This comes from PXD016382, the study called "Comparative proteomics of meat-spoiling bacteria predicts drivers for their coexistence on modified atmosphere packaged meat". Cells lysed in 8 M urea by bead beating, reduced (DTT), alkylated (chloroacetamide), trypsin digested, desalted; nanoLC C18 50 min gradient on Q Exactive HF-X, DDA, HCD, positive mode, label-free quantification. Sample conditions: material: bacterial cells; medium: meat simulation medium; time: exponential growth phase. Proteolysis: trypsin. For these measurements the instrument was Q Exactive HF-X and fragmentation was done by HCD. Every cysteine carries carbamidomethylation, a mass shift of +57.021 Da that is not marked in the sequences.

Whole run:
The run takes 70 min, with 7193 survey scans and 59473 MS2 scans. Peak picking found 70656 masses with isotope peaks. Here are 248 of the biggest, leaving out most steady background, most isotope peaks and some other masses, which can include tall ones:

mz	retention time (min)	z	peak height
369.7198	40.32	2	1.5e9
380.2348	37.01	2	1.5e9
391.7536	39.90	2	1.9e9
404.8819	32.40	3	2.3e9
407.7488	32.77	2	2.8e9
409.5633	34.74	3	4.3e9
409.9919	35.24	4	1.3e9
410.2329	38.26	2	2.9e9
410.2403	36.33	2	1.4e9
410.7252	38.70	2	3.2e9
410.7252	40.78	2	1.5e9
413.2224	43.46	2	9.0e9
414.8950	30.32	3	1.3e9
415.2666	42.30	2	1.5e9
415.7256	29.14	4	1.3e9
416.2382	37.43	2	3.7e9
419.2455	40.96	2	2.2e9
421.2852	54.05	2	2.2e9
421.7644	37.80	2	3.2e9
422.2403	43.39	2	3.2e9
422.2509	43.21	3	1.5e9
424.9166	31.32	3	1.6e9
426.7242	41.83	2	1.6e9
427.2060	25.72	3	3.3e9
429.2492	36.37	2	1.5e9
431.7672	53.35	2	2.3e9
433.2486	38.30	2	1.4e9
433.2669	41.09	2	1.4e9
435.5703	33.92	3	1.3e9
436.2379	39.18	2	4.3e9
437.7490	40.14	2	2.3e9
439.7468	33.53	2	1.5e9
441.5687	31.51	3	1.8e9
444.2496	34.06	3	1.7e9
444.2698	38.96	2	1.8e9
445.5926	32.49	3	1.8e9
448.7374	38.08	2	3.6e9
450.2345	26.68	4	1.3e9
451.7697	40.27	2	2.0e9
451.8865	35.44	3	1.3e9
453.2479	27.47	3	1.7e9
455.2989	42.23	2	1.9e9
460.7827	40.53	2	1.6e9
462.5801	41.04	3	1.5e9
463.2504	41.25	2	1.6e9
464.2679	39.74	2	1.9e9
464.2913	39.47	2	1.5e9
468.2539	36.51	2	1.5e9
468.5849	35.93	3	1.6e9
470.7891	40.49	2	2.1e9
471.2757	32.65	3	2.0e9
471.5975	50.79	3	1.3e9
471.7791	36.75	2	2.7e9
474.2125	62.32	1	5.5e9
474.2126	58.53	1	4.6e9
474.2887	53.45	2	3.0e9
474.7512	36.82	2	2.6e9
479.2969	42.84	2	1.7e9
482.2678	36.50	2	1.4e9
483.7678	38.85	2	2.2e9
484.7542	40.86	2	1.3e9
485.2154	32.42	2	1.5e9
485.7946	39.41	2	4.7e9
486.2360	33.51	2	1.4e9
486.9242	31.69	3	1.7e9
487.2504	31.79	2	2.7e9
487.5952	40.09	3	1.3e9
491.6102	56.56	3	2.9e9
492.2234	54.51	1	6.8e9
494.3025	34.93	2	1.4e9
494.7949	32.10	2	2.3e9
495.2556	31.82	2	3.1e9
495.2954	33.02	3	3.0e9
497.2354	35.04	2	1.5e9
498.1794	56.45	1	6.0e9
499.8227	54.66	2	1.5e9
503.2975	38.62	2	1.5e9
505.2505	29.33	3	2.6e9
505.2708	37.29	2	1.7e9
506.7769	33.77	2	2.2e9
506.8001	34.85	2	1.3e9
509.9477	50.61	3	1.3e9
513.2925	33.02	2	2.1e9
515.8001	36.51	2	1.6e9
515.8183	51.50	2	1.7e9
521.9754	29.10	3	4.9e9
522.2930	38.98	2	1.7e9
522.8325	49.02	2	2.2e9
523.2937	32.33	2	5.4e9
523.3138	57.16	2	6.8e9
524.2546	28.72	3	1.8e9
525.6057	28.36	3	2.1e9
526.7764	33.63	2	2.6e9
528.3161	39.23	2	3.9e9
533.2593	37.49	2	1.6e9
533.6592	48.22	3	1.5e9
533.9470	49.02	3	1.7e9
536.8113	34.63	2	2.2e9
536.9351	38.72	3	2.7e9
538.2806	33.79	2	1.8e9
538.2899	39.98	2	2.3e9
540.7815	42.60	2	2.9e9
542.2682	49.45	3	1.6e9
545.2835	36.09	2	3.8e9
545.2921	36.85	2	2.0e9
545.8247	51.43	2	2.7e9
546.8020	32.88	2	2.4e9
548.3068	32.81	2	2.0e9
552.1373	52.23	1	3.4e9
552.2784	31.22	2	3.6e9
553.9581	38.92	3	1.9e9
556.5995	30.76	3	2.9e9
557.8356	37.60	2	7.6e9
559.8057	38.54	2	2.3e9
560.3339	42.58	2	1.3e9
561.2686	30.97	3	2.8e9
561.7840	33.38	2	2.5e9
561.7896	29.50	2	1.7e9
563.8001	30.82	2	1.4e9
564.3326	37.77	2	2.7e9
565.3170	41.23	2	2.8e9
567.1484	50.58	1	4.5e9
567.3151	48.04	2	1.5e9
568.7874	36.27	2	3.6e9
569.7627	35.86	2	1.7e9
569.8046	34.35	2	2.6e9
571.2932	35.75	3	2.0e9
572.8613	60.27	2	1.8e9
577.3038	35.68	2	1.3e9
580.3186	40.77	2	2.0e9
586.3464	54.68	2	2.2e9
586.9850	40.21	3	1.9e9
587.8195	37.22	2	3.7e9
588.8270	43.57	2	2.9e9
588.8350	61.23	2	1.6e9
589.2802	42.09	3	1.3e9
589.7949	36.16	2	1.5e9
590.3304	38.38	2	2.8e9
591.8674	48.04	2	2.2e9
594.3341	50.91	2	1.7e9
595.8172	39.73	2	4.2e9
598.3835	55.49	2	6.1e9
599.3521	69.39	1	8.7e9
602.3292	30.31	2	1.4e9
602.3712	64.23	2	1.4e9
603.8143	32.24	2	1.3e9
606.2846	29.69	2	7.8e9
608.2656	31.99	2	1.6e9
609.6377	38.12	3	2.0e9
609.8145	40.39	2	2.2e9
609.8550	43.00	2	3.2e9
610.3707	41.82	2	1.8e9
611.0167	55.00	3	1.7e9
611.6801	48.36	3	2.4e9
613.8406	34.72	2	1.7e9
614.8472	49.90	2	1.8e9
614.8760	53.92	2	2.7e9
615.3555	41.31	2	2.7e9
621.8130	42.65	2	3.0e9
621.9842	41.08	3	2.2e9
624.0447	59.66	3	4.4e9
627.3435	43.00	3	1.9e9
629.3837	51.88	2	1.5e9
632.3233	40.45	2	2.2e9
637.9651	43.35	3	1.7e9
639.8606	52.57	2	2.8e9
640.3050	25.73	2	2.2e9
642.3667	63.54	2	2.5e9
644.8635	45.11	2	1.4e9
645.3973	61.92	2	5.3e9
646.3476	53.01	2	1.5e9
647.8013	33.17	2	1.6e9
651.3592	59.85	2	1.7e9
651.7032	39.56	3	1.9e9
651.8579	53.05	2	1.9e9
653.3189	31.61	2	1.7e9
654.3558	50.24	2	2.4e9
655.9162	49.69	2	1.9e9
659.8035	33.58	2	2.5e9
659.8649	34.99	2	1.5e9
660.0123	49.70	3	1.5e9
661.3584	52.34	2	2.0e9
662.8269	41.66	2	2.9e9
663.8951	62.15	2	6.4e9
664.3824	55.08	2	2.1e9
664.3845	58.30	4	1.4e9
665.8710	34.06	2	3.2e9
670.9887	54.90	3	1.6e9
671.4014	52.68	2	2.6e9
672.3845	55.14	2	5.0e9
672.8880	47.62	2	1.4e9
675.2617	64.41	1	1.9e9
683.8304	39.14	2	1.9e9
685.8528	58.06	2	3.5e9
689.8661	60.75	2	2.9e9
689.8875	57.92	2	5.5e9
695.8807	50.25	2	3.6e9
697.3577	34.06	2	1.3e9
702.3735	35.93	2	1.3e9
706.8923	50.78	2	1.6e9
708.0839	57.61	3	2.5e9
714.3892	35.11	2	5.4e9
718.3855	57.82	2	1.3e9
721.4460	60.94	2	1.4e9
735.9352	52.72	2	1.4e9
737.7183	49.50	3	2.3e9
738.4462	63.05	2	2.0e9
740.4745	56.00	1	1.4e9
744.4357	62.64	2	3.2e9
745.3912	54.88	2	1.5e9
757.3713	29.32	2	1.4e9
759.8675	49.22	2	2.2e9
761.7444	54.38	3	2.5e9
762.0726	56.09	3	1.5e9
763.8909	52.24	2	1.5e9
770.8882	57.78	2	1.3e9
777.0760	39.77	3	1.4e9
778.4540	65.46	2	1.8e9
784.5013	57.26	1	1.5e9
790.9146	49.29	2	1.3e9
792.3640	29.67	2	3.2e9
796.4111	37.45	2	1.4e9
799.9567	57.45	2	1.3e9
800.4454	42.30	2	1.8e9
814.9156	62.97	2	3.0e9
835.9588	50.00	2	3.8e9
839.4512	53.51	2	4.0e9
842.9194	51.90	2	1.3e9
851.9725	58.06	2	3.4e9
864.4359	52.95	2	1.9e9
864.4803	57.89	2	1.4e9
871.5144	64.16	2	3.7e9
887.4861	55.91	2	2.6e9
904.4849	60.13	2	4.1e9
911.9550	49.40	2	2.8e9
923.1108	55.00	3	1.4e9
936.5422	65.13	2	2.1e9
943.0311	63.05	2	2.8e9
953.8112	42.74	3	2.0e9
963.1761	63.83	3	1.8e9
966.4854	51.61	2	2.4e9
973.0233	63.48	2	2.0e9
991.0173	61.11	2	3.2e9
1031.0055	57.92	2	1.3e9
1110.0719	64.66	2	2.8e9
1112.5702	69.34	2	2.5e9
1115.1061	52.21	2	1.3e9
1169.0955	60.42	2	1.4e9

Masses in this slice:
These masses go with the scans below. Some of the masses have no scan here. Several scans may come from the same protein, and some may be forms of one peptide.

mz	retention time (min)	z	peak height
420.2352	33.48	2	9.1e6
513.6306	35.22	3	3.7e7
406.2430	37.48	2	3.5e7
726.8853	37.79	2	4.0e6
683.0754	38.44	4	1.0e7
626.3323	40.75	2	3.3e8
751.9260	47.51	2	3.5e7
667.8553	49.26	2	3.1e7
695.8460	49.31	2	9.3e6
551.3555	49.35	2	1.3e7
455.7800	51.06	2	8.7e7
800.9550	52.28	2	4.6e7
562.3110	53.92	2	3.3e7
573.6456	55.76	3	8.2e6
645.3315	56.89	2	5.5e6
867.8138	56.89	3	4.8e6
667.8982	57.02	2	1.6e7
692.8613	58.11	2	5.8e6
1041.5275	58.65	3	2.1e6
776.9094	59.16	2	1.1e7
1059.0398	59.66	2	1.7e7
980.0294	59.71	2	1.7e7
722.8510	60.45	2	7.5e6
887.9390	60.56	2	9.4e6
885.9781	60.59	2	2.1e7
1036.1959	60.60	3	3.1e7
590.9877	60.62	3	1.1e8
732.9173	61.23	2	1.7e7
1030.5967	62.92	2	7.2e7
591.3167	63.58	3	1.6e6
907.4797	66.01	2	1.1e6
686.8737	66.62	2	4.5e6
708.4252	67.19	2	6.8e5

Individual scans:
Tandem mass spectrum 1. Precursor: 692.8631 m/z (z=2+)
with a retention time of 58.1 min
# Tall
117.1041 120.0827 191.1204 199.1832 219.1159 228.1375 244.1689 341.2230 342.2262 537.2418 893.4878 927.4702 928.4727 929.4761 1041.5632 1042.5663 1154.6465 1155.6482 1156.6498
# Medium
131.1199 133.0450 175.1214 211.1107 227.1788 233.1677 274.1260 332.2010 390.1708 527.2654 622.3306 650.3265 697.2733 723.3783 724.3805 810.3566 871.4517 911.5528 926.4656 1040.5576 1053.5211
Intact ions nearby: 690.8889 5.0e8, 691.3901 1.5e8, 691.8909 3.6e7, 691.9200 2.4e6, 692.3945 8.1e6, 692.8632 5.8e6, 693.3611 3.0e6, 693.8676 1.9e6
Ion assignments:
mz,ion
244.1689,y(2) +PK
893.4878,y(7)
1053.5211,y(8) +C
527.2654,y(8)++
219.1159,b(2) +AF
332.2010,b(3) +I
191.1204,a(2)
390.1708,internal-PEY
537.2418,internal-PEYF
650.3265,internal-PEYFI
120.0827,immonium F
133.0450,immonium C(cam)
Peptide: AFICPEYFIPK
Match probability: 90%

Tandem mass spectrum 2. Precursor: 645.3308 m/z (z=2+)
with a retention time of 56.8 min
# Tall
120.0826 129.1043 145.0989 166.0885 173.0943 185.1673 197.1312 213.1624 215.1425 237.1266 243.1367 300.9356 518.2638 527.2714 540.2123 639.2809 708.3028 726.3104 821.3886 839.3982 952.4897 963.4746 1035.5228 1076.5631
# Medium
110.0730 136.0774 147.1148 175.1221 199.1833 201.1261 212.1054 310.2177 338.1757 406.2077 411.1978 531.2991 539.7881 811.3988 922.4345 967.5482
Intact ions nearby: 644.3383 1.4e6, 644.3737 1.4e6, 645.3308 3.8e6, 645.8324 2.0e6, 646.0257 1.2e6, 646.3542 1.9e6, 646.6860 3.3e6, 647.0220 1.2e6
Ion assignments:
mz,ion
166.0885,y(1) +F
237.1266,y(2) +A
338.1757,y(3) +T
540.2123,b(5)
639.2809,b(6) +V
726.3104,b(7) +S
839.3982,b(8) +I
952.4897,b(9) +L
527.2714,b(10)++ +T
708.3028,b(7)-H2O
821.3886,b(8)-H2O
411.1978,b(8)-H2O++
1035.5228,b(10)-H2O
518.2638,b(10)-H2O++
145.0989,internal-TA-CO
173.0943,internal-TA
197.1312,internal-LT-H2O
201.1261,internal-SI
215.1425,internal-LT
110.0730,immonium H
120.0826,immonium F
Peptide: SAEHDVSILTAF
Match probability: 99%

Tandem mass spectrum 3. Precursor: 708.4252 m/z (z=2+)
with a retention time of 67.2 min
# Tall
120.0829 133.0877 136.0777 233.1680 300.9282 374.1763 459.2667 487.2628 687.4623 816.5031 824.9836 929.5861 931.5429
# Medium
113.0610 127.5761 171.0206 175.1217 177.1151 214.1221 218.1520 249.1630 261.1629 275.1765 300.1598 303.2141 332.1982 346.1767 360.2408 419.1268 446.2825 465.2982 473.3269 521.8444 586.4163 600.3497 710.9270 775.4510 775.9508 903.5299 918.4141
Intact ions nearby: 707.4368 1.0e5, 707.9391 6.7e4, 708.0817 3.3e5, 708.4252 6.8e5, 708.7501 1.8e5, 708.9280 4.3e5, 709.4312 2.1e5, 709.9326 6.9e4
Ion assignments:
mz,ion
175.1217,y(1) +R
303.2141,y(2) +K
360.2408,y(3) +G
473.3269,y(4) +I
586.4163,y(5) +L
687.4623,y(6) +T
816.5031,y(7) +E
929.5861,y(8) +I
465.2982,y(8)++
521.8444,y(9)++ +I
374.1763,b(3) +[Gln->pyro-Glu]-QVY
487.2628,b(4) +I
600.3497,b(5) +I
346.1767,a(3)
459.2667,a(4)
136.0777,immonium Y
Peptide: [Gln->pyro-Glu]-QVYIIETLIGKR
Match probability: 99%

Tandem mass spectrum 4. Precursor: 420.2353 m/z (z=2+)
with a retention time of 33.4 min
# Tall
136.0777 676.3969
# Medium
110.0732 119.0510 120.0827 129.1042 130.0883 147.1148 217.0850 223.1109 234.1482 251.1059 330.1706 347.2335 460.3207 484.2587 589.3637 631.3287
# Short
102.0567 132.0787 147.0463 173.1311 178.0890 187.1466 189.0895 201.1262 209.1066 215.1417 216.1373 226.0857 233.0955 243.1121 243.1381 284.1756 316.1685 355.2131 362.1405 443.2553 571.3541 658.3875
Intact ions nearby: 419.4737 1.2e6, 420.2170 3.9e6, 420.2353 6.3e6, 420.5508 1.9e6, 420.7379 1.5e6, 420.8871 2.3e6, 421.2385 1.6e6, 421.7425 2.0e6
Ion assignments:
mz,ion
147.1148,y(1) +K
234.1482,y(2) +S
347.2335,y(3) +L
460.3207,y(4) +I
589.3637,y(5) +E
676.3969,y(6) +S
251.1059,b(2) +YS
129.1042,y(1)-H2O
130.0883,y(1)-NH3
216.1373,y(2)-H2O
571.3541,y(5)-H2O
658.3875,y(6)-H2O
233.0955,b(2)-H2O
362.1405,b(3)-H2O
223.1109,a(2)
173.1311,internal-LS-CO
189.0895,internal-SE-CO
201.1262,internal-LS
215.1417,internal-EI-CO
217.0850,internal-SE
243.1381,internal-EI
330.1706,internal-SEI
443.2553,internal-SEIL
102.0567,immonium E
136.0777,immonium Y
Peptide: YSEILSK
Match probability: 99%

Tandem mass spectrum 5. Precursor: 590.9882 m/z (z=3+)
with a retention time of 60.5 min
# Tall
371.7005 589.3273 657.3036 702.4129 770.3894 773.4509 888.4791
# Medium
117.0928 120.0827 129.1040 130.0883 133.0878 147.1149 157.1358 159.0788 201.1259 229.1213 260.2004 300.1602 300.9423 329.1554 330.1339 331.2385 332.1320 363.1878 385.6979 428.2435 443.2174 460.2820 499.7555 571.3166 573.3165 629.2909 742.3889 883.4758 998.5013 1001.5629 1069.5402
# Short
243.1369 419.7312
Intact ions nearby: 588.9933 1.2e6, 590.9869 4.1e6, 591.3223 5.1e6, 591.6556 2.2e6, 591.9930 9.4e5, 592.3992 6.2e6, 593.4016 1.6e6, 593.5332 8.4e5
Ion assignments:
mz,ion
147.1149,y(1) +K
260.2004,y(2) +L
331.2385,y(3) +A
460.2820,y(4) +E
589.3273,y(5) +E
702.4129,y(6) +I
773.4509,y(7) +A
888.4791,y(8) +D
1001.5629,y(9) +I
657.3036,b(6)
329.1554,b(6)++
770.3894,b(7) +L
385.6979,b(7)++
883.4758,b(8) +I
998.5013,b(9) +D
499.7555,b(9)++
1069.5402,b(10) +A
129.1040,y(1)-H2O
130.0883,y(1)-NH3
571.3166,y(5)-H2O
742.3889,a(7)
201.1259,internal-ID-CO
229.1213,internal-ID
243.1369,internal-EL
300.1602,internal-IDA
330.1339,internal-EEA
443.2174,internal-AIEE
Peptide: AGNREELIDAIEEALK
Match probability: 99%

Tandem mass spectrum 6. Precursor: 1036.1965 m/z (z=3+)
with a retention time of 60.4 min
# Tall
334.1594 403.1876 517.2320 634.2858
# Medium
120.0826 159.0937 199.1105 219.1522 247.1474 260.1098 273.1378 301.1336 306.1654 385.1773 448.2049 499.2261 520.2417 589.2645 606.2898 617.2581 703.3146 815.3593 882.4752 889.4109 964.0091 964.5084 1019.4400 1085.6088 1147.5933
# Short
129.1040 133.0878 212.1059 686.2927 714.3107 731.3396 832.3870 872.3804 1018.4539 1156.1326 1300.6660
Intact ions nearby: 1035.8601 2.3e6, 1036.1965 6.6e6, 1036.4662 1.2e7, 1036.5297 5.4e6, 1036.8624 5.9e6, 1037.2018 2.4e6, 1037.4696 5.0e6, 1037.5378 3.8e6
Ion assignments:
mz,ion
1147.5933,y(12)
882.4752,y(17)++
964.0091,y(18)++ +Y
1156.1326,y(22)++
1300.6660,y(24)++ +CE
247.1474,b(2) +VF
129.1040,y(1)-H2O
219.1522,a(2)
120.0826,immonium F
964.5084,y(18)++ isotope
Peptide: VFMQCEGTLLYPMFIKPANMGSSVGISK with an M+1 precursor
Match probability: 60%

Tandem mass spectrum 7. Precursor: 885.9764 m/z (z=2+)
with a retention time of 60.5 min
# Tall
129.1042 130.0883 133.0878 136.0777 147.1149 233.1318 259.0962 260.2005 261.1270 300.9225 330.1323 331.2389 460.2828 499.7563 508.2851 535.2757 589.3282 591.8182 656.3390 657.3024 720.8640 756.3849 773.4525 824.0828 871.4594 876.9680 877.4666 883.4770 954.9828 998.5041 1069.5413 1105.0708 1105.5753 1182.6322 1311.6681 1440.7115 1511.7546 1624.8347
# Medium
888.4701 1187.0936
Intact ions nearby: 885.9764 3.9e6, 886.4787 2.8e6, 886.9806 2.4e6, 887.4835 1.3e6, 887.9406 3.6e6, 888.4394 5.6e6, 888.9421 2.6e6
The same neutral mass as scan 5, at another charge and at about the same time. Recurring here: that scan's b(9)++, b(10), y(1), y(2), y(3), y(4), y(5) and y(7).
Ion assignments:
mz,ion
147.1149,y(1) +K
260.2005,y(2) +L
331.2389,y(3) +A
460.2828,y(4) +E
589.3282,y(5) +E
773.4525,y(7) +AI
657.3024,b(6)
883.4770,b(8) +LI
998.5041,b(9) +D
499.7563,b(9)++
1069.5413,b(10) +A
535.2757,b(10)++
1182.6322,b(11) +I
591.8182,b(11)++
1311.6681,b(12) +E
656.3390,b(12)++
1440.7115,b(13) +E
720.8640,b(13)++
1511.7546,b(14) +A
756.3849,b(14)++
1624.8347,b(15) +L
129.1042,y(1)-H2O
130.0883,y(1)-NH3
871.4594,y(8)-NH3
876.9680,p-H2O++
877.4666,p-NH3++
259.0962,internal-EE
330.1323,internal-EEA
Peptide: AGNREELIDAIEEALK
Match probability: 99%

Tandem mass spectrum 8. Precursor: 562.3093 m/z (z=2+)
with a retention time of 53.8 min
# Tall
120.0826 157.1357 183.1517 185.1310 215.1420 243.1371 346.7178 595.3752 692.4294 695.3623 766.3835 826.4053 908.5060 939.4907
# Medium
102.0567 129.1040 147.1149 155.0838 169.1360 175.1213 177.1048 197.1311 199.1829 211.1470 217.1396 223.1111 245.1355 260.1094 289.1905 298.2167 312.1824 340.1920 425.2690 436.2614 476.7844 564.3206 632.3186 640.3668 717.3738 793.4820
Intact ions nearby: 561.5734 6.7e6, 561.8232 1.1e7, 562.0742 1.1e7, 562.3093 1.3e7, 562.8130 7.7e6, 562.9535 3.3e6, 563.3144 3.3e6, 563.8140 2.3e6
Ion assignments: no ion series assigned
Peptide: no peptide assigned

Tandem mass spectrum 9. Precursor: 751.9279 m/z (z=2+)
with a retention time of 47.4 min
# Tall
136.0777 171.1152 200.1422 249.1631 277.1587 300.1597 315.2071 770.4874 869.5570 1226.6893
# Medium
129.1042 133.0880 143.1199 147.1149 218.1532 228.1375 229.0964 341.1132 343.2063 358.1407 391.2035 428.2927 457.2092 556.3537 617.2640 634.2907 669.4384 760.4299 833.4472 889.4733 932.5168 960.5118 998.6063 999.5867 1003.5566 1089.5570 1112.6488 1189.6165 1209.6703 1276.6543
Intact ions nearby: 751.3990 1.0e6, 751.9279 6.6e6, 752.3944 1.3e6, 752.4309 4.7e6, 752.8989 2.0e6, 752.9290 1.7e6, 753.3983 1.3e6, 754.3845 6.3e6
Ion assignments:
mz,ion
147.1149,y(1) +K
218.1532,y(2) +A
315.2071,y(3) +P
428.2927,y(4) +I
556.3537,y(5) +Q
669.4384,y(6) +L
770.4874,y(7) +T
869.5570,y(8) +V
998.6063,y(9) +E
1112.6488,y(10) +N
1226.6893,y(11) +N
277.1587,b(2) +YI
391.2035,b(3) +N
634.2907,b(5) +NE
129.1042,y(1)-H2O
200.1422,y(2)-H2O
1209.6703,y(11)-NH3
617.2640,b(5)-NH3
249.1631,a(2)
228.1375,internal-IN
229.0964,internal-NN
358.1407,internal-NNE
457.2092,internal-NNEV
136.0777,immonium Y
Peptide: YINNEVTLQIPAK
Match probability: 99%
Further peaks fit a co-eluting peptide: VAEIEAEGDVATGIK, charge 2, m/z 751.40; its peaks: b(2) 171.1152, b(3) 300.1597, y(8) 760.4299, y(9) 889.4733, y(10) 960.5118, y(11) 1089.5570

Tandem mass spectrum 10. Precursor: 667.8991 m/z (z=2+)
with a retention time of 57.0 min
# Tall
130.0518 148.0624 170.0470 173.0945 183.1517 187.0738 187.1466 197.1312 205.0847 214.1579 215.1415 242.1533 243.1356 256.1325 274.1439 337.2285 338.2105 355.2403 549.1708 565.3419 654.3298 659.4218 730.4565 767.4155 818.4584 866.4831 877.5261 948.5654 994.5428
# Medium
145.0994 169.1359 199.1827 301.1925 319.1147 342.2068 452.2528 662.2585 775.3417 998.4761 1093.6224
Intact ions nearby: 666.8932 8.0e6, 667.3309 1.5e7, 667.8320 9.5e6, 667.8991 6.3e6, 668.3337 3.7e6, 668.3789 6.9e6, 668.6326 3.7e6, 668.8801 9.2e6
Ion assignments:
mz,ion
659.4218,y(6)
730.4565,y(7) +A
877.5261,y(8) +F
948.5654,y(9) +A
173.0945,b(2) +TA
274.1439,b(3) +T
256.1325,b(3)-H2O
145.0994,a(2)
Peptide: TATLAFASQLLAK
Match probability: 99%
Further peaks fit a co-eluting peptide: ELVGAVLSFTSGR, charge 2, m/z 668.38; its peaks: b(2) 243.1356, b(3) 342.2068, y(6) 654.3298, y(7) 767.4155, y(8) 866.4831, y(10) 994.5428, y(11) 1093.6224

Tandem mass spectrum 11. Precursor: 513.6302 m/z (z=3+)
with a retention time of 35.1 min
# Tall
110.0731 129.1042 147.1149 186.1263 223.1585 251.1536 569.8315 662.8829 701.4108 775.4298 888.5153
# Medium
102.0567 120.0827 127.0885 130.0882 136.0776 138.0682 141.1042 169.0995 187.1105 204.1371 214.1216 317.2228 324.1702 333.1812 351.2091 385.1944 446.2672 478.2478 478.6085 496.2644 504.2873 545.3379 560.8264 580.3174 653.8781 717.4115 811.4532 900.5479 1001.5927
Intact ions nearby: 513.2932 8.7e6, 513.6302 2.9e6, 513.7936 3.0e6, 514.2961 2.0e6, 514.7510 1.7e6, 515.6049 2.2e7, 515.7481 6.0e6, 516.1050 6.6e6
Ion assignments:
mz,ion
147.1149,y(1) +K
204.1371,y(2) +G
317.2228,y(3) +I
701.4108,y(7)
351.2091,y(7)++
900.5479,y(9) +AK
1001.5927,y(10) +T
569.8315,y(11)++ +H
662.8829,y(13)++ +SV
129.1042,y(1)-H2O
130.0882,y(1)-NH3
186.1263,y(2)-H2O
560.8264,y(11)-H2O++
653.8781,y(13)-H2O++
187.1105,a(2)
324.1702,internal-SVH
385.1944,internal-PGMV
110.0731,immonium H
Peptide: DVSVHTAKPGMVIGK
Match probability: 90%

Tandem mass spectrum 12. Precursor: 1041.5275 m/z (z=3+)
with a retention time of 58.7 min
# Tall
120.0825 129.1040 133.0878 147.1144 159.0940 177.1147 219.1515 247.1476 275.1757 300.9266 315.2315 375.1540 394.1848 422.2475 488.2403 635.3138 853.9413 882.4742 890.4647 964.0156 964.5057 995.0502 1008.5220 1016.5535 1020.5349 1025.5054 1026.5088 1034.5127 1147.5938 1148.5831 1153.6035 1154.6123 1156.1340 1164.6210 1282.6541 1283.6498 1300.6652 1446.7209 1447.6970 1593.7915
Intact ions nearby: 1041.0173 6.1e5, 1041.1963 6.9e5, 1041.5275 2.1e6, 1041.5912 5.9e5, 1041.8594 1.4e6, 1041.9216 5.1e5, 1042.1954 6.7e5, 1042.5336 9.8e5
Ion assignments:
mz,ion
147.1144,y(1) +K
1147.5938,y(12)
882.4742,y(17)++
964.0156,y(18)++ +Y
1156.1340,y(22)++
1300.6652,y(24)++ +CE
247.1476,b(2) +VF
394.1848,b(3) +M[Oxidation]
129.1040,y(1)-H2O
219.1515,a(2)
120.0825,immonium F
Peptide: VFM[Oxidation]QCEGTLLYPMFIKPANMGSSVGISK with an M+1 precursor
Match probability: 90%

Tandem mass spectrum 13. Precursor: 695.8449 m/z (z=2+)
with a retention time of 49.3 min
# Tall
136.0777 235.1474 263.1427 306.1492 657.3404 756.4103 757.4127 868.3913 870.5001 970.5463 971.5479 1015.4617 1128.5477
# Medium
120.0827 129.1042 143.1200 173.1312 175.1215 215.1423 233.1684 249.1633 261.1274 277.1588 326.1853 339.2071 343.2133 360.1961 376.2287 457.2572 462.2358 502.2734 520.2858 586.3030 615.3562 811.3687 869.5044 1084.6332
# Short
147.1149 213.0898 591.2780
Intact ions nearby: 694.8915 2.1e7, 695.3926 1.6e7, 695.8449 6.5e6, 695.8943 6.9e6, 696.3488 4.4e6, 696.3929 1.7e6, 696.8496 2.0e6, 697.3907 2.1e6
Ion assignments:
mz,ion
175.1215,y(1) +R
462.2358,y(4) +SAE
591.2780,y(5) +E
811.3687,y(7) +GY
868.3913,y(8) +G
1015.4617,y(9) +F
1128.5477,y(10) +L
263.1427,b(2) +VY
376.2287,b(3) +L
235.1474,a(2)
249.1633,internal-YL-CO
277.1588,internal-YL
120.0827,immonium F
136.0777,immonium Y
Peptide: VYLFGGYESAER
Match probability: 99%
Further peaks fit a co-eluting peptide: AAYLTLVAENPAR, charge 2, m/z 694.89; its peaks: b(3) 306.1492, y(3) 343.2133, y(4) 457.2572, b(5) 520.2858, y(5) 586.3030, y(6) 657.3404, y(7) 756.4103, y(9) 970.5463

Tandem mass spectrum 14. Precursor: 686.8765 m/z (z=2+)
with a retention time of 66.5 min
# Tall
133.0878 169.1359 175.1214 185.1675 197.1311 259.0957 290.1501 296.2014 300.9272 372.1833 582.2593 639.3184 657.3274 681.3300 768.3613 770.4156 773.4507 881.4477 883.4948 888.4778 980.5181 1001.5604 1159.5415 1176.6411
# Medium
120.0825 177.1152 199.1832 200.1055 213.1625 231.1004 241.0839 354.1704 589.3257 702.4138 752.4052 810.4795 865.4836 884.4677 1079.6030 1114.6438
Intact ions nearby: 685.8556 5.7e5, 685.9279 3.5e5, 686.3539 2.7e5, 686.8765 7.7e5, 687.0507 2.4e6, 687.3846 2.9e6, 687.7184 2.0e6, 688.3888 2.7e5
Against scan 7, this peptide measures about 398.20 Da lighter. Recurring here: that scan's y(5) and y(7). Shifted by that mass: scan 7's b(6) to 259.0957 (b(2) here).
Ion assignments:
mz,ion
589.3257,y(5)
702.4138,y(6) +I
773.4507,y(7) +A
888.4778,y(8) +D
1001.5604,y(9) +I
1114.6438,y(10) +L
259.0957,b(2) +EE
372.1833,b(3) +L
241.0839,b(2)-H2O
354.1704,b(3)-H2O
231.1004,a(2)
Peptide: EELIDAIEEALK
Match probability: 99%
Further peaks fit a co-eluting peptide: TADQAGLIIPVVISVYEDR, charge 3, m/z 687.05; its peaks: y(1) 175.1214, y(2) 290.1501, y(4) 582.2593, b(7) 657.3274, y(5) 681.3300, y(6) 768.3613, b(8) 770.4156, y(7) 881.4477, b(9) 883.4948, y(8) 980.5181, y(10) 1176.6411

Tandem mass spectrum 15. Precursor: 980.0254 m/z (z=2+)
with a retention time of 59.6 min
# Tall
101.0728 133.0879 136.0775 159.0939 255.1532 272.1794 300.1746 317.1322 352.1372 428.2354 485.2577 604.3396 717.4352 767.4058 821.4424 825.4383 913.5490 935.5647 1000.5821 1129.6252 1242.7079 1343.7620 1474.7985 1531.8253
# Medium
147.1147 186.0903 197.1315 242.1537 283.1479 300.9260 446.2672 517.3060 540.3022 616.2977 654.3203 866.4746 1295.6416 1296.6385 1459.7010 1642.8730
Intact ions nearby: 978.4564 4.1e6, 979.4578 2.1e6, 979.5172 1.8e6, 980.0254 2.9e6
Ion assignments:
mz,ion
147.1147,y(1) +K
446.2672,y(4) +DAL
517.3060,y(5) +A
604.3396,y(6) +S
913.5490,y(9) +PVI
1000.5821,y(10) +S
1129.6252,y(11) +E
1242.7079,y(12) +L
1343.7620,y(13) +T
1474.7985,y(14) +M
1531.8253,y(15) +G
300.1746,b(2) +WL
428.2354,b(3) +Q
485.2577,b(4) +G
616.2977,b(5) +M
1642.8730,y(16)-NH3
821.4424,y(16)-H2O++
272.1794,a(2)
186.0903,internal-QG
197.1315,internal-PV
242.1537,internal-LQ
317.1322,internal-QGM
101.0728,immonium Q
159.0939,immonium W
Peptide: WLQGMTLESPVISADALK
Match probability: 90%

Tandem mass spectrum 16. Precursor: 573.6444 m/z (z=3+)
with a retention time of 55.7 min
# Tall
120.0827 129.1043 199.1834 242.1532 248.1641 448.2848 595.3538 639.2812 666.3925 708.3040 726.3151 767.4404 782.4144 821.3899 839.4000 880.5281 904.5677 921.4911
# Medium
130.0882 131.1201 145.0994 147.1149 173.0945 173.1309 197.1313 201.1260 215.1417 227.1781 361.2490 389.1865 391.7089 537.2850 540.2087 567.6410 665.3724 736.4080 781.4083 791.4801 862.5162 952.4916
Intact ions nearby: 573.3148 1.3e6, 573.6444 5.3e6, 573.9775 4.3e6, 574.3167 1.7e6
Relative to scan 2, this peptide measures about 429.26 Da heavier. Shared peaks include scan 2's b(5), b(6), b(7), b(8) and b(9). Moved by the same mass: that scan's y(1) to 595.3538 (y(5) here), y(2) to 666.3925 (y(6) here), y(3) to 767.4404 (y(7) here).
Ion assignments:
mz,ion
147.1149,y(1) +K
248.1641,y(2) +T
361.2490,y(3) +I
448.2848,y(4) +S
595.3538,y(5) +F
666.3925,y(6) +A
767.4404,y(7) +T
880.5281,y(8) +L
540.2087,b(5)
639.2812,b(6) +V
726.3151,b(7) +S
839.4000,b(8) +I
952.4916,b(9) +L
129.1043,y(1)-H2O
130.0882,y(1)-NH3
862.5162,y(8)-H2O
708.3040,b(7)-H2O
821.3899,b(8)-H2O
567.6410,p-H2O+++
145.0994,internal-TA-CO
173.0945,internal-TA
173.1309,internal-SI-CO
197.1313,internal-LT-H2O
199.1834,internal-IL-CO
201.1260,internal-SI
215.1417,internal-LT
227.1781,internal-IL
120.0827,immonium F
Peptide: SAEHDVSILTAFSITK
Match probability: 99%

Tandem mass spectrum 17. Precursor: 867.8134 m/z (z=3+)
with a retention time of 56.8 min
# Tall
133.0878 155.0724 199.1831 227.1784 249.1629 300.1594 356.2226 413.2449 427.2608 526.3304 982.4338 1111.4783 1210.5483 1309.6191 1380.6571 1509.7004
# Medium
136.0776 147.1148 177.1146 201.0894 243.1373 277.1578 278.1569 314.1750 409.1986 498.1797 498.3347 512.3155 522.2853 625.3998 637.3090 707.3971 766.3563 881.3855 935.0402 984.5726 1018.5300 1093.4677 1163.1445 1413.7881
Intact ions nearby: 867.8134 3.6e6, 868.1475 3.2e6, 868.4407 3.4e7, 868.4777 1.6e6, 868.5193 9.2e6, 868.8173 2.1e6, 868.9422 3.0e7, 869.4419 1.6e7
Ion assignments:
mz,ion
1018.5300,y(9)
1413.7881,y(13)
707.3971,y(13)++
935.0402,y(17)++
984.5726,y(18)++ +V
1163.1445,y(21)++ +NNE
277.1578,b(2) +YI
249.1629,a(2)
136.0776,immonium Y
Peptide: YINNEVTLQIPAKVTEEVSGQLR
Match probability: 60%
Further peaks fit a co-eluting peptide: LIEAVVETDEDLMMK, charge 2, m/z 868.44; its peaks: y(1) 147.1148, b(2) 227.1784, y(2) 278.1569, b(3) 356.2226, y(3) 409.1986, b(4) 427.2608, y(4) 522.2853, b(5) 526.3304, b(6) 625.3998, y(5) 637.3090, y(6) 766.3563, y(7) 881.3855, y(8) 982.4338, y(9) 1111.4783, y(10) 1210.5483, y(11) 1309.6191, y(12) 1380.6571, y(13) 1509.7004

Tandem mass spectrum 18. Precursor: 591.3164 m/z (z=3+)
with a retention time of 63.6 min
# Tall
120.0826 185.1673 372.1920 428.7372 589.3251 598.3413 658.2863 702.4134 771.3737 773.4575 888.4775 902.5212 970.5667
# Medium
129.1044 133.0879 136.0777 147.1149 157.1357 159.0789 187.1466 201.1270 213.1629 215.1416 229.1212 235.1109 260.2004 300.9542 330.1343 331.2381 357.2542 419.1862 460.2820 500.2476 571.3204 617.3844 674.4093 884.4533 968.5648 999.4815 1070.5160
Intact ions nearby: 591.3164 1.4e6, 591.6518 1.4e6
Against scan 5, the neutral mass is about 0.98 Da heavier. The peaks in common include scan 5's y(1), y(2), y(3), y(4), y(5), y(6), y(7) and y(8). Moved by the same mass, divided by the ion's charge: scan 5's b(6) to 658.2863, b(7) to 771.3737, b(8) to 884.4533, b(9) to 999.4815, b(9)++ to 500.2476.
Ion assignments:
mz,ion
147.1149,y(1) +K
260.2004,y(2) +L
331.2381,y(3) +A
460.2820,y(4) +E
589.3251,y(5) +E
702.4134,y(6) +I
773.4575,y(7) +A
888.4775,y(8) +D
658.2863,b(6)
771.3737,b(7) +L
884.4533,b(8) +I
999.4815,b(9) +D
500.2476,b(9)++
1070.5160,b(10) +A
129.1044,y(1)-H2O
571.3204,y(5)-H2O
201.1270,internal-ID-CO
229.1212,internal-ID
330.1343,internal-EEA
Peptide: AGN[Deamidated]REELIDAIEEALK
Match probability: 90%

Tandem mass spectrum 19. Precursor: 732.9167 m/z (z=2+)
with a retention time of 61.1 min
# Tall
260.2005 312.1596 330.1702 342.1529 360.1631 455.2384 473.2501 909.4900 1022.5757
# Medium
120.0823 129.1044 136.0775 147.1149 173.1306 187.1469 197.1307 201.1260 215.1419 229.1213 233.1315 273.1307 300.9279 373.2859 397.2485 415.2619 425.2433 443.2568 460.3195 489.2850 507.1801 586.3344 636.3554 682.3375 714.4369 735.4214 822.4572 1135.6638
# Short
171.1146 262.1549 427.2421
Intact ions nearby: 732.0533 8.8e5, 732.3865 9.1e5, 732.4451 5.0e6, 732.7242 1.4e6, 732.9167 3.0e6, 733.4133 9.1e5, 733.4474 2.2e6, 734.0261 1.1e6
Ion assignments:
mz,ion
262.1549,y(2) +SR
489.2850,y(4) +NI
636.3554,y(5) +F
735.4214,y(6) +V
822.4572,y(7) +S
909.4900,y(8) +S
1022.5757,y(9) +I
1135.6638,y(10) +I
229.1213,b(2) +ID
330.1702,b(3) +T
443.2568,b(4) +I
312.1596,b(3)-H2O
425.2433,b(4)-H2O
201.1260,a(2)
415.2619,a(4)
187.1469,internal-TI-CO
197.1307,internal-TI-H2O
215.1419,internal-TI
120.0823,immonium F
Peptide: IDTIISSVFNISR
Match probability: 99%

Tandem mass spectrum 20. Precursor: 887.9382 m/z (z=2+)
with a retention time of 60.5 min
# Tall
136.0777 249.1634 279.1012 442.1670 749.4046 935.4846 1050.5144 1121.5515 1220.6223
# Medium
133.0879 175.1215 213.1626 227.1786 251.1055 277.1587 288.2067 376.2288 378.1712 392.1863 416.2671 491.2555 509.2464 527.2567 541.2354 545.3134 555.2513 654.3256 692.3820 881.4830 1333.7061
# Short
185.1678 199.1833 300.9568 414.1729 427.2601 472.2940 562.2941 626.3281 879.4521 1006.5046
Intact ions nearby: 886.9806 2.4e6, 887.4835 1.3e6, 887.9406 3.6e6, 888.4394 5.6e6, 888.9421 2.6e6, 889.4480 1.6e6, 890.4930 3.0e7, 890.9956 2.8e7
Ion assignments:
mz,ion
175.1215,y(1) +R
288.2067,y(2) +L
416.2671,y(3) +Q
545.3134,y(4) +E
692.3820,y(5) +F
749.4046,y(6) +G
935.4846,y(7) +W
1050.5144,y(8) +D
1121.5515,y(9) +A
1220.6223,y(10) +V
1333.7061,y(11) +I
279.1012,b(2) +YD
442.1670,b(3) +Y
555.2513,b(4) +I
654.3256,b(5) +V
251.1055,a(2)
414.1729,a(3)
527.2567,a(4)
626.3281,a(5)
185.1678,internal-IV-CO
213.1626,internal-IV
249.1634,internal-YI-CO
277.1587,internal-YI
376.2288,internal-YIV
392.1863,internal-DYI
491.2555,internal-DYIV
136.0777,immonium Y
Peptide: YDYIVADWGFEQLR
Match probability: 99%

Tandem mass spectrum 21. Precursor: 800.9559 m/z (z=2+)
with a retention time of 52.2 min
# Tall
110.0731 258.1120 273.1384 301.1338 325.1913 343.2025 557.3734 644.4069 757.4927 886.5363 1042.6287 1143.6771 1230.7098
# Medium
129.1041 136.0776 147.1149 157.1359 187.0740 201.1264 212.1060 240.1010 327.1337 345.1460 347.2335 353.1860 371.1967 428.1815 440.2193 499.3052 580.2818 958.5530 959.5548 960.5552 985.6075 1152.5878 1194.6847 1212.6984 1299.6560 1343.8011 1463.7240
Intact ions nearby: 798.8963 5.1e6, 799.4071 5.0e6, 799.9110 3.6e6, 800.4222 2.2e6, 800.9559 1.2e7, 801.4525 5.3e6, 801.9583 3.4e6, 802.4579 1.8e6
Ion assignments:
mz,ion
147.1149,y(1) +K
347.2335,y(3) +SI
557.3734,y(5) +PI
644.4069,y(6) +S
757.4927,y(7) +I
886.5363,y(8) +E
985.6075,y(9) +V
1042.6287,y(10) +G
1143.6771,y(11) +T
1230.7098,y(12) +S
1343.8011,y(13) +I
187.0740,b(2) +EG
258.1120,b(3) +A
371.1967,b(4) +I
129.1041,y(1)-H2O
1212.6984,y(12)-H2O
240.1010,b(3)-H2O
353.1860,b(4)-H2O
440.2193,b(5)-H2O
343.2025,a(4)
201.1264,internal-IS
Peptide: EGAISTGVEISPISIK
Match probability: 99%

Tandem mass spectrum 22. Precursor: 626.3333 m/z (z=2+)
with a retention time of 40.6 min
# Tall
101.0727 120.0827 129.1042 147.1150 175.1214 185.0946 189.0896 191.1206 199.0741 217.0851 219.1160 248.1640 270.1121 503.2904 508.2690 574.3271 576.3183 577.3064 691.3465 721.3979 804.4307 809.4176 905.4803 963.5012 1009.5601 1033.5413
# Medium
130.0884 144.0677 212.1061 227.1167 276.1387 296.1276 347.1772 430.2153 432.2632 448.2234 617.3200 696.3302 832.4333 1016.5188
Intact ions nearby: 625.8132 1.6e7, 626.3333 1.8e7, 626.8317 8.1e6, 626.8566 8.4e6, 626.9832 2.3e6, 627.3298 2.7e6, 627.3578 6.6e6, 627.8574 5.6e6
Ion assignments:
mz,ion
175.1214,y(1) +R
432.2632,y(4) +GLS
576.3183,y(6) +GS
691.3465,y(7) +D
804.4307,y(8) +L
905.4803,y(9) +T
1033.5413,y(10) +Q
219.1160,b(2) +AF
347.1772,b(3) +Q
448.2234,b(4) +T
1016.5188,y(10)-NH3
508.2690,y(10)-H2O++
430.2153,b(4)-H2O
191.1206,a(2)
617.3200,p-H2O++
276.1387,internal-FQ
101.0727,immonium Q
120.0827,immonium F
Peptide: AFQTLDGSGLSR
Match probability: 90%
Further peaks fit a co-eluting peptide: DTANQFADQLK, charge 2, m/z 625.81; its peaks: y(1) 147.1150, b(2) 217.0851, y(4) 503.2904, y(5) 574.3271, y(6) 721.3979, y(8) 963.5012

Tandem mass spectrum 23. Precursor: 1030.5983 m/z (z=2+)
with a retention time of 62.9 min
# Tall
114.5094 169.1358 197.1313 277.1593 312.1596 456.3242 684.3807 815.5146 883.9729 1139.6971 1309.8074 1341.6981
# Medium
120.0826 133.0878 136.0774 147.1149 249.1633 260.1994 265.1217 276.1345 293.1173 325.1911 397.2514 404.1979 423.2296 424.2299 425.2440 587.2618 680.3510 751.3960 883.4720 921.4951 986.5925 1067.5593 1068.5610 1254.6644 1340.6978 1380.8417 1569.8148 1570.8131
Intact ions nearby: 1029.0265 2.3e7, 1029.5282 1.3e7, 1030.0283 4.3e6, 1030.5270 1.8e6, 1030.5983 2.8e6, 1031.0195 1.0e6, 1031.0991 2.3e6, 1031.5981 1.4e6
Ion assignments:
mz,ion
147.1149,y(1) +K
260.1994,y(2) +L
456.3242,y(4) +PV
815.5146,y(7) +PYV
1139.6971,y(10) +PQV
1309.8074,y(12) +GL
1380.8417,y(13) +A
277.1593,b(2) +YL
424.2299,b(3) +F
680.3510,b(5) +QQ
921.4951,b(8) +AGL
249.1633,a(2)
169.1358,internal-VP-CO
197.1313,internal-VP
325.1911,internal-PQV
404.1979,internal-FQQ
684.3807,internal-PQVPYV
120.0826,immonium F
136.0774,immonium Y
Peptide: YLFQQAGLPQVPYVPVLK
Match probability: 99%

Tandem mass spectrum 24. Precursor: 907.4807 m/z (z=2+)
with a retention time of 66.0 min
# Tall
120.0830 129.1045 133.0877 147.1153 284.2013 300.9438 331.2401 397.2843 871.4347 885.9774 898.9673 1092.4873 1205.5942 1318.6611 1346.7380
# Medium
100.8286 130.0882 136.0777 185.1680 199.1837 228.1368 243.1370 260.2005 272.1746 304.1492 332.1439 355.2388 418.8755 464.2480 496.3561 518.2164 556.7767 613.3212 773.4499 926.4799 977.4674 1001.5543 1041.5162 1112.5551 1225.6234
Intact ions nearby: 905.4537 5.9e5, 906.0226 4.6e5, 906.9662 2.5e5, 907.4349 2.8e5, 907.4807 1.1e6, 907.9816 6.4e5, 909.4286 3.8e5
Relative to scan 5, this peptide measures about 43.00 Da heavier. Recurring here: that scan's y(1), y(2), y(3), y(7) and y(9). Moved by the same mass: scan 5's b(8) to 926.4799, b(9) to 1041.5162, b(10) to 1112.5551.
Ion assignments:
mz,ion
147.1153,y(1) +K
260.2005,y(2) +L
331.2401,y(3) +A
773.4499,y(7)
1001.5543,y(9) +ID
926.4799,b(8)
1041.5162,b(9) +D
1112.5551,b(10) +A
556.7767,b(10)++
1225.6234,b(11) +I
613.3212,b(11)++
129.1045,y(1)-H2O
130.0882,y(1)-NH3
898.9673,p-NH3++
Peptide: [Carbamyl]-AGNREELIDAIEEALK
Match probability: 60%

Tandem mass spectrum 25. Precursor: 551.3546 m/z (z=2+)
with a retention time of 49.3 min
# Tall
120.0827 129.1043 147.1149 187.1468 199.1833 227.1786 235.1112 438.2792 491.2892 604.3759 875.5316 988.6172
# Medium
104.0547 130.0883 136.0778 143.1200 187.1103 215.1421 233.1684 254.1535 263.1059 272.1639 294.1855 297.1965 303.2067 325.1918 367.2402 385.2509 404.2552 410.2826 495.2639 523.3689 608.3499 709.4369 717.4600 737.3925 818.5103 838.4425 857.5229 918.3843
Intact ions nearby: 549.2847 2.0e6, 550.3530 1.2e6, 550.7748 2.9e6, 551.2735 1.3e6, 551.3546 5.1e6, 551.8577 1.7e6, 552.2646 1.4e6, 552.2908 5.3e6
Ion assignments:
mz,ion
147.1149,y(1) +K
303.2067,y(3) +GV
404.2552,y(4) +T
491.2892,y(5) +S
604.3759,y(6) +I
717.4600,y(7) +L
818.5103,y(8) +T
875.5316,y(9) +G
988.6172,y(10) +L
227.1786,b(2) +IL
385.2509,b(4) +GT
129.1043,y(1)-H2O
130.0883,y(1)-NH3
857.5229,y(9)-H2O
367.2402,b(4)-H2O
199.1833,a(2)
187.1468,internal-TL-CO
215.1421,internal-TL
254.1535,internal-LGT-H2O
272.1639,internal-LGT
Peptide: ILGTLISTGVK
Match probability: 99%
Further peaks fit a co-eluting peptide: DFTELGSGFK, charge 2, m/z 550.77; its peaks: b(2) 263.1059, y(2) 294.1855, y(5) 495.2639, y(6) 608.3499, y(7) 737.3925, y(8) 838.4425

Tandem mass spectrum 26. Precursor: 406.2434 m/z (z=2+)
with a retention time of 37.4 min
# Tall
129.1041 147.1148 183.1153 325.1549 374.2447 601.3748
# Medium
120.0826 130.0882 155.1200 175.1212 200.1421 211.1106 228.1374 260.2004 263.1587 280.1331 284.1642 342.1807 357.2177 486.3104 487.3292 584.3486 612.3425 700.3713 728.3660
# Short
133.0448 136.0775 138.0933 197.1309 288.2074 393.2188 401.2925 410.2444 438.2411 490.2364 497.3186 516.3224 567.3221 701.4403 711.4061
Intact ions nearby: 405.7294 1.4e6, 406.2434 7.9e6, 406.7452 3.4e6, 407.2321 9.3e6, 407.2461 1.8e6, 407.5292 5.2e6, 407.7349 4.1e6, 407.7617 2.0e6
Ion assignments: no ion series assigned
Peptide: no peptide assigned

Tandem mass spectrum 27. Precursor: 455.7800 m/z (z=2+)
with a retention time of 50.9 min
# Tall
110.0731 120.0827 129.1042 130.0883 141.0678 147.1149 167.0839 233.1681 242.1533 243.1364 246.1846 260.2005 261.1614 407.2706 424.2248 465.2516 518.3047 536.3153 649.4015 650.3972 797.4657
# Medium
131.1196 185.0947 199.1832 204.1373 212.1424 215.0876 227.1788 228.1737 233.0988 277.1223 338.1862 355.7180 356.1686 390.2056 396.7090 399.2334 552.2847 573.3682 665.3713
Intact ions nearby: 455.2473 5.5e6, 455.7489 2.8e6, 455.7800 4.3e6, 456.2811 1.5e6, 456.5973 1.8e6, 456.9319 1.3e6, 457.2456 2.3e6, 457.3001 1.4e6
Ion assignments:
mz,ion
147.1149,y(1) +K
204.1373,y(2) +G
424.2248,y(4) +YG
797.4657,y(7) +FLI
399.2334,y(7)++
261.1614,b(2) +IF
650.3972,b(5) +LIY
129.1042,y(1)-H2O
130.0883,y(1)-NH3
233.1681,a(2)
199.1832,internal-LI-CO
227.1788,internal-LI
120.0827,immonium F
Peptide: IFLIYGGK
Match probability: 99%

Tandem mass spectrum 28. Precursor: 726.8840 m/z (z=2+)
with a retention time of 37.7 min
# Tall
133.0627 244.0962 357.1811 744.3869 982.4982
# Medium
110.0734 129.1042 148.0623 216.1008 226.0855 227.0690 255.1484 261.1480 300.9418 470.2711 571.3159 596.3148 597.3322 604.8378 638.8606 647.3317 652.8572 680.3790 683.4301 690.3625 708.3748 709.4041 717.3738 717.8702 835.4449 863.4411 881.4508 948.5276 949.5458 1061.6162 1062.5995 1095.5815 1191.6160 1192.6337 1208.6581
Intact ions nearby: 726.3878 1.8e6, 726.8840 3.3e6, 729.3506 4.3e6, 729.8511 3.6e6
Ion assignments:
mz,ion
148.0623,y(1) +E
261.1480,y(2) +L
647.3317,y(5) +KEE
744.3869,y(6) +P
881.4508,y(7) +H
982.4982,y(8) +T
1095.5815,y(9) +L
1208.6581,y(10) +L
604.8378,y(10)++
244.0962,b(2) +DQ
357.1811,b(3) +L
470.2711,b(4) +L
571.3159,b(5) +T
708.3748,b(6) +H
1191.6160,b(10)
596.3148,b(10)++
652.8572,b(11)++ +L
863.4411,y(7)-H2O
226.0855,b(2)-H2O
227.0690,b(2)-NH3
690.3625,b(6)-H2O
216.1008,a(2)
680.3790,a(6)
717.3738,p-H2O++
717.8702,p-NH3++
597.3322,internal-PKEEL
110.0734,immonium H
Peptide: DQLLTHPKEELE with an M+1 precursor
Match probability: 99%

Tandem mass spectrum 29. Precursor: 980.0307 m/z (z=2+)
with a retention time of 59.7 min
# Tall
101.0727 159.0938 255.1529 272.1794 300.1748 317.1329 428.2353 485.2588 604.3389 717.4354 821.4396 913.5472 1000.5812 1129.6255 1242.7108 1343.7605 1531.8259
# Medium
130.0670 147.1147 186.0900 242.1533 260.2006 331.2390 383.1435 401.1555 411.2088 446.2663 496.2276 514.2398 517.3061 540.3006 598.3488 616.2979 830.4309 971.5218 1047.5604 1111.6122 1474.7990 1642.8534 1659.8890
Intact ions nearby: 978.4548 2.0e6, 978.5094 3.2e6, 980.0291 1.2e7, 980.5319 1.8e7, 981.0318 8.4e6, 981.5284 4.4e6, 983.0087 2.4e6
Same precursor as scan 15 and at about the same time. Recurring here: scan 15's y(6), y(9), y(10), y(11), y(12), y(13), y(14) and y(15).
Ion assignments:
mz,ion
147.1147,y(1) +K
260.2006,y(2) +L
331.2390,y(3) +A
446.2663,y(4) +D
517.3061,y(5) +A
604.3389,y(6) +S
913.5472,y(9) +PVI
1000.5812,y(10) +S
1129.6255,y(11) +E
1242.7108,y(12) +L
1343.7605,y(13) +T
1474.7990,y(14) +M
1531.8259,y(15) +G
1659.8890,y(16) +Q
300.1748,b(2) +WL
428.2353,b(3) +Q
485.2588,b(4) +G
616.2979,b(5) +M
830.4309,b(7) +TL
1111.6122,y(11)-H2O
1642.8534,y(16)-NH3
821.4396,y(16)-H2O++
411.2088,b(3)-NH3
272.1794,a(2)
971.5218,p-NH3++
186.0900,internal-QG
242.1533,internal-LQ
317.1329,internal-QGM
101.0727,immonium Q
159.0938,immonium W
Peptide: WLQGMTLESPVISADALK
Match probability: 99%

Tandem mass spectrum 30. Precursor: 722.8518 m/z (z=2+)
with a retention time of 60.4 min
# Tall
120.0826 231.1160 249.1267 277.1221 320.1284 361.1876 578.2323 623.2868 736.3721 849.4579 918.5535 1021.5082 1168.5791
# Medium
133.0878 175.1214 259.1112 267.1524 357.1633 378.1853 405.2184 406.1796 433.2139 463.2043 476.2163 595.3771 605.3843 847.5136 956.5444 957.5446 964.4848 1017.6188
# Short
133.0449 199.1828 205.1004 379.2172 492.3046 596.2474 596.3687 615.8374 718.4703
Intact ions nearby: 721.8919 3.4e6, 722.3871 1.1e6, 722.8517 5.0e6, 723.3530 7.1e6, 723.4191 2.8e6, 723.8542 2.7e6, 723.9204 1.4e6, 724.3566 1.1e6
Ion assignments:
mz,ion
175.1214,y(1) +R
361.1876,y(3) +GE
476.2163,y(4) +D
623.2868,y(5) +F
736.3721,y(6) +I
849.4579,y(7) +I
964.4848,y(8) +D
1021.5082,y(9) +G
1168.5791,y(10) +F
277.1221,b(2) +EF
596.2474,b(5) +FGD
259.1112,b(2)-H2O
406.1796,b(3)-H2O
463.2043,b(4)-H2O
578.2323,b(5)-H2O
249.1267,a(2)
205.1004,internal-FG
320.1284,internal-FGD
433.2139,internal-FGDI
120.0826,immonium F
Peptide: EFFGDIIFDGER
Match probability: 99%

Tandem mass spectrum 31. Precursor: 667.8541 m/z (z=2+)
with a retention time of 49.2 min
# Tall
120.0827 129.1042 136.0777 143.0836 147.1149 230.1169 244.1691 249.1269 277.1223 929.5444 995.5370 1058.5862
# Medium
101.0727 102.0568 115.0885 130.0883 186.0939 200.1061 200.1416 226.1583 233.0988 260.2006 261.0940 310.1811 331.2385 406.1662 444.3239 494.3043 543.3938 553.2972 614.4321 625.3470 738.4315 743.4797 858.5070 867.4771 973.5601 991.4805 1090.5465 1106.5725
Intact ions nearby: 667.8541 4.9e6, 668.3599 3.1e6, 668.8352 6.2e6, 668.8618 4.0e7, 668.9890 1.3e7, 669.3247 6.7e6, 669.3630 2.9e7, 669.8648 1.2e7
Ion assignments:
mz,ion
147.1149,y(1) +K
260.2006,y(2) +I
331.2385,y(3) +A
444.3239,y(4) +L
543.3938,y(5) +V
614.4321,y(6) +A
743.4797,y(7) +E
858.5070,y(8) +D
929.5444,y(9) +A
1058.5862,y(10) +E
277.1223,b(2) +FE
406.1662,b(3) +E
129.1042,y(1)-H2O
130.0883,y(1)-NH3
249.1269,a(2)
102.0568,immonium E
120.0827,immonium F
Peptide: FEEADEAVLAIK
Match probability: 99%

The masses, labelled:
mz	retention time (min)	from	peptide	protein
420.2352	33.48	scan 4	YSEILSK	DUF1027 domain-containing protein (A0A5F0N1V3)
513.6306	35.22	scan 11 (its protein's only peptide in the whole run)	DVSVHTAKPGMVIGK	rpsC (rests on one peptide)
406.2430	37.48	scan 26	no label	-
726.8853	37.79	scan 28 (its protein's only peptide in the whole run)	DQLLTHPKEELE with an M+1 precursor	DUF1836 domain-containing protein (A0A2R7ZZ45) (rests on one peptide)
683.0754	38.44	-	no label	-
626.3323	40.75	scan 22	AFQTLDGSGLSR	ddl
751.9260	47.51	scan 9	YINNEVTLQIPAK	ddl
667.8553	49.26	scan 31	FEEADEAVLAIK	ddl
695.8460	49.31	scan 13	VYLFGGYESAER	RNA-binding protein (A0A2R8A199)
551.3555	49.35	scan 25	ILGTLISTGVK	RNA-binding protein (A0A2R8A199)
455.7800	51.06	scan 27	IFLIYGGK	ddl
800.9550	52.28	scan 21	EGAISTGVEISPISIK	ddl
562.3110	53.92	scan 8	no label	-
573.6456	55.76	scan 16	SAEHDVSILTAFSITK	ddl
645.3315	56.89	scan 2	SAEHDVSILTAF	ddl
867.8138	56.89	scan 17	YINNEVTLQIPAKVTEEVSGQLR (uncertain)	ddl, if the peptide is right
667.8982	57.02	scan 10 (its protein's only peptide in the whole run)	TATLAFASQLLAK	DUF1836 domain-containing protein (A0A2R7ZZ45) (rests on one peptide)
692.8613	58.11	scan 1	AFICPEYFIPK	RNA-binding protein (A0A2R8A199)
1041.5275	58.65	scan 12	VFM[Oxidation]QCEGTLLYPMFIKPANMGSSVGISK with an M+1 precursor	ddl
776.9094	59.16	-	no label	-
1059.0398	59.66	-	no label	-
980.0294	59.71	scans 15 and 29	WLQGMTLESPVISADALK	ddl
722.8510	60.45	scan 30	EFFGDIIFDGER	RNA-binding protein (A0A2R8A199)
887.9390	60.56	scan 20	YDYIVADWGFEQLR	DUF1027 domain-containing protein (A0A5F0N1V3)
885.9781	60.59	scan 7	AGNREELIDAIEEALK	ddl
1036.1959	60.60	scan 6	VFMQCEGTLLYPMFIKPANMGSSVGISK with an M+1 precursor (uncertain)	ddl, if the peptide is right
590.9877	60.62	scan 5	AGNREELIDAIEEALK	ddl
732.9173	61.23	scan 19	IDTIISSVFNISR	RNA-binding protein (A0A2R8A199)
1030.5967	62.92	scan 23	YLFQQAGLPQVPYVPVLK	ddl
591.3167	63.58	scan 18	AGN[Deamidated]REELIDAIEEALK	ddl
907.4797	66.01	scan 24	[Carbamyl]-AGNREELIDAIEEALK (uncertain)	ddl, if the peptide is right
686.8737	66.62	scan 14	EELIDAIEEALK	ddl
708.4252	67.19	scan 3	[Gln->pyro-Glu]-QVYIIETLIGKR	RNA-binding protein (A0A2R8A199)

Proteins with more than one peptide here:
- Scans 1, 3, 13, 19, 25 and 30: 6 peptides of RNA-binding protein (CKN69_12105, A0A2R8A199). These scans cover residues 43-54, 59-70, 73-83, 108-118, 120-131 and 185-197 of its 260 residues.
- Scans 2, 5, 7, 9, 12, 14, 15, 16, 18, 21, 22, 23, 27, 29 and 31: 12 peptides of D-alanine--D-alanine ligase (ddl, A0A5F0MGW6). These scans cover residues 3-26, 46-91, 141-158, 168-211, 258-270 and 286-297 of its 363 residues. Scans 6, 17 and 24 may belong here too.
- Scans 4 and 20: 2 peptides of DUF1027 domain-containing protein (CKN69_05330, A0A5F0N1V3). These scans cover residues 69-89 of its 235 residues.
- Scans 10 and 28: 2 peptides of DUF1836 domain-containing protein (CKN69_08585, A0A2R7ZZ45). These scans cover residues 158-170 and 178-189 of its 189 residues.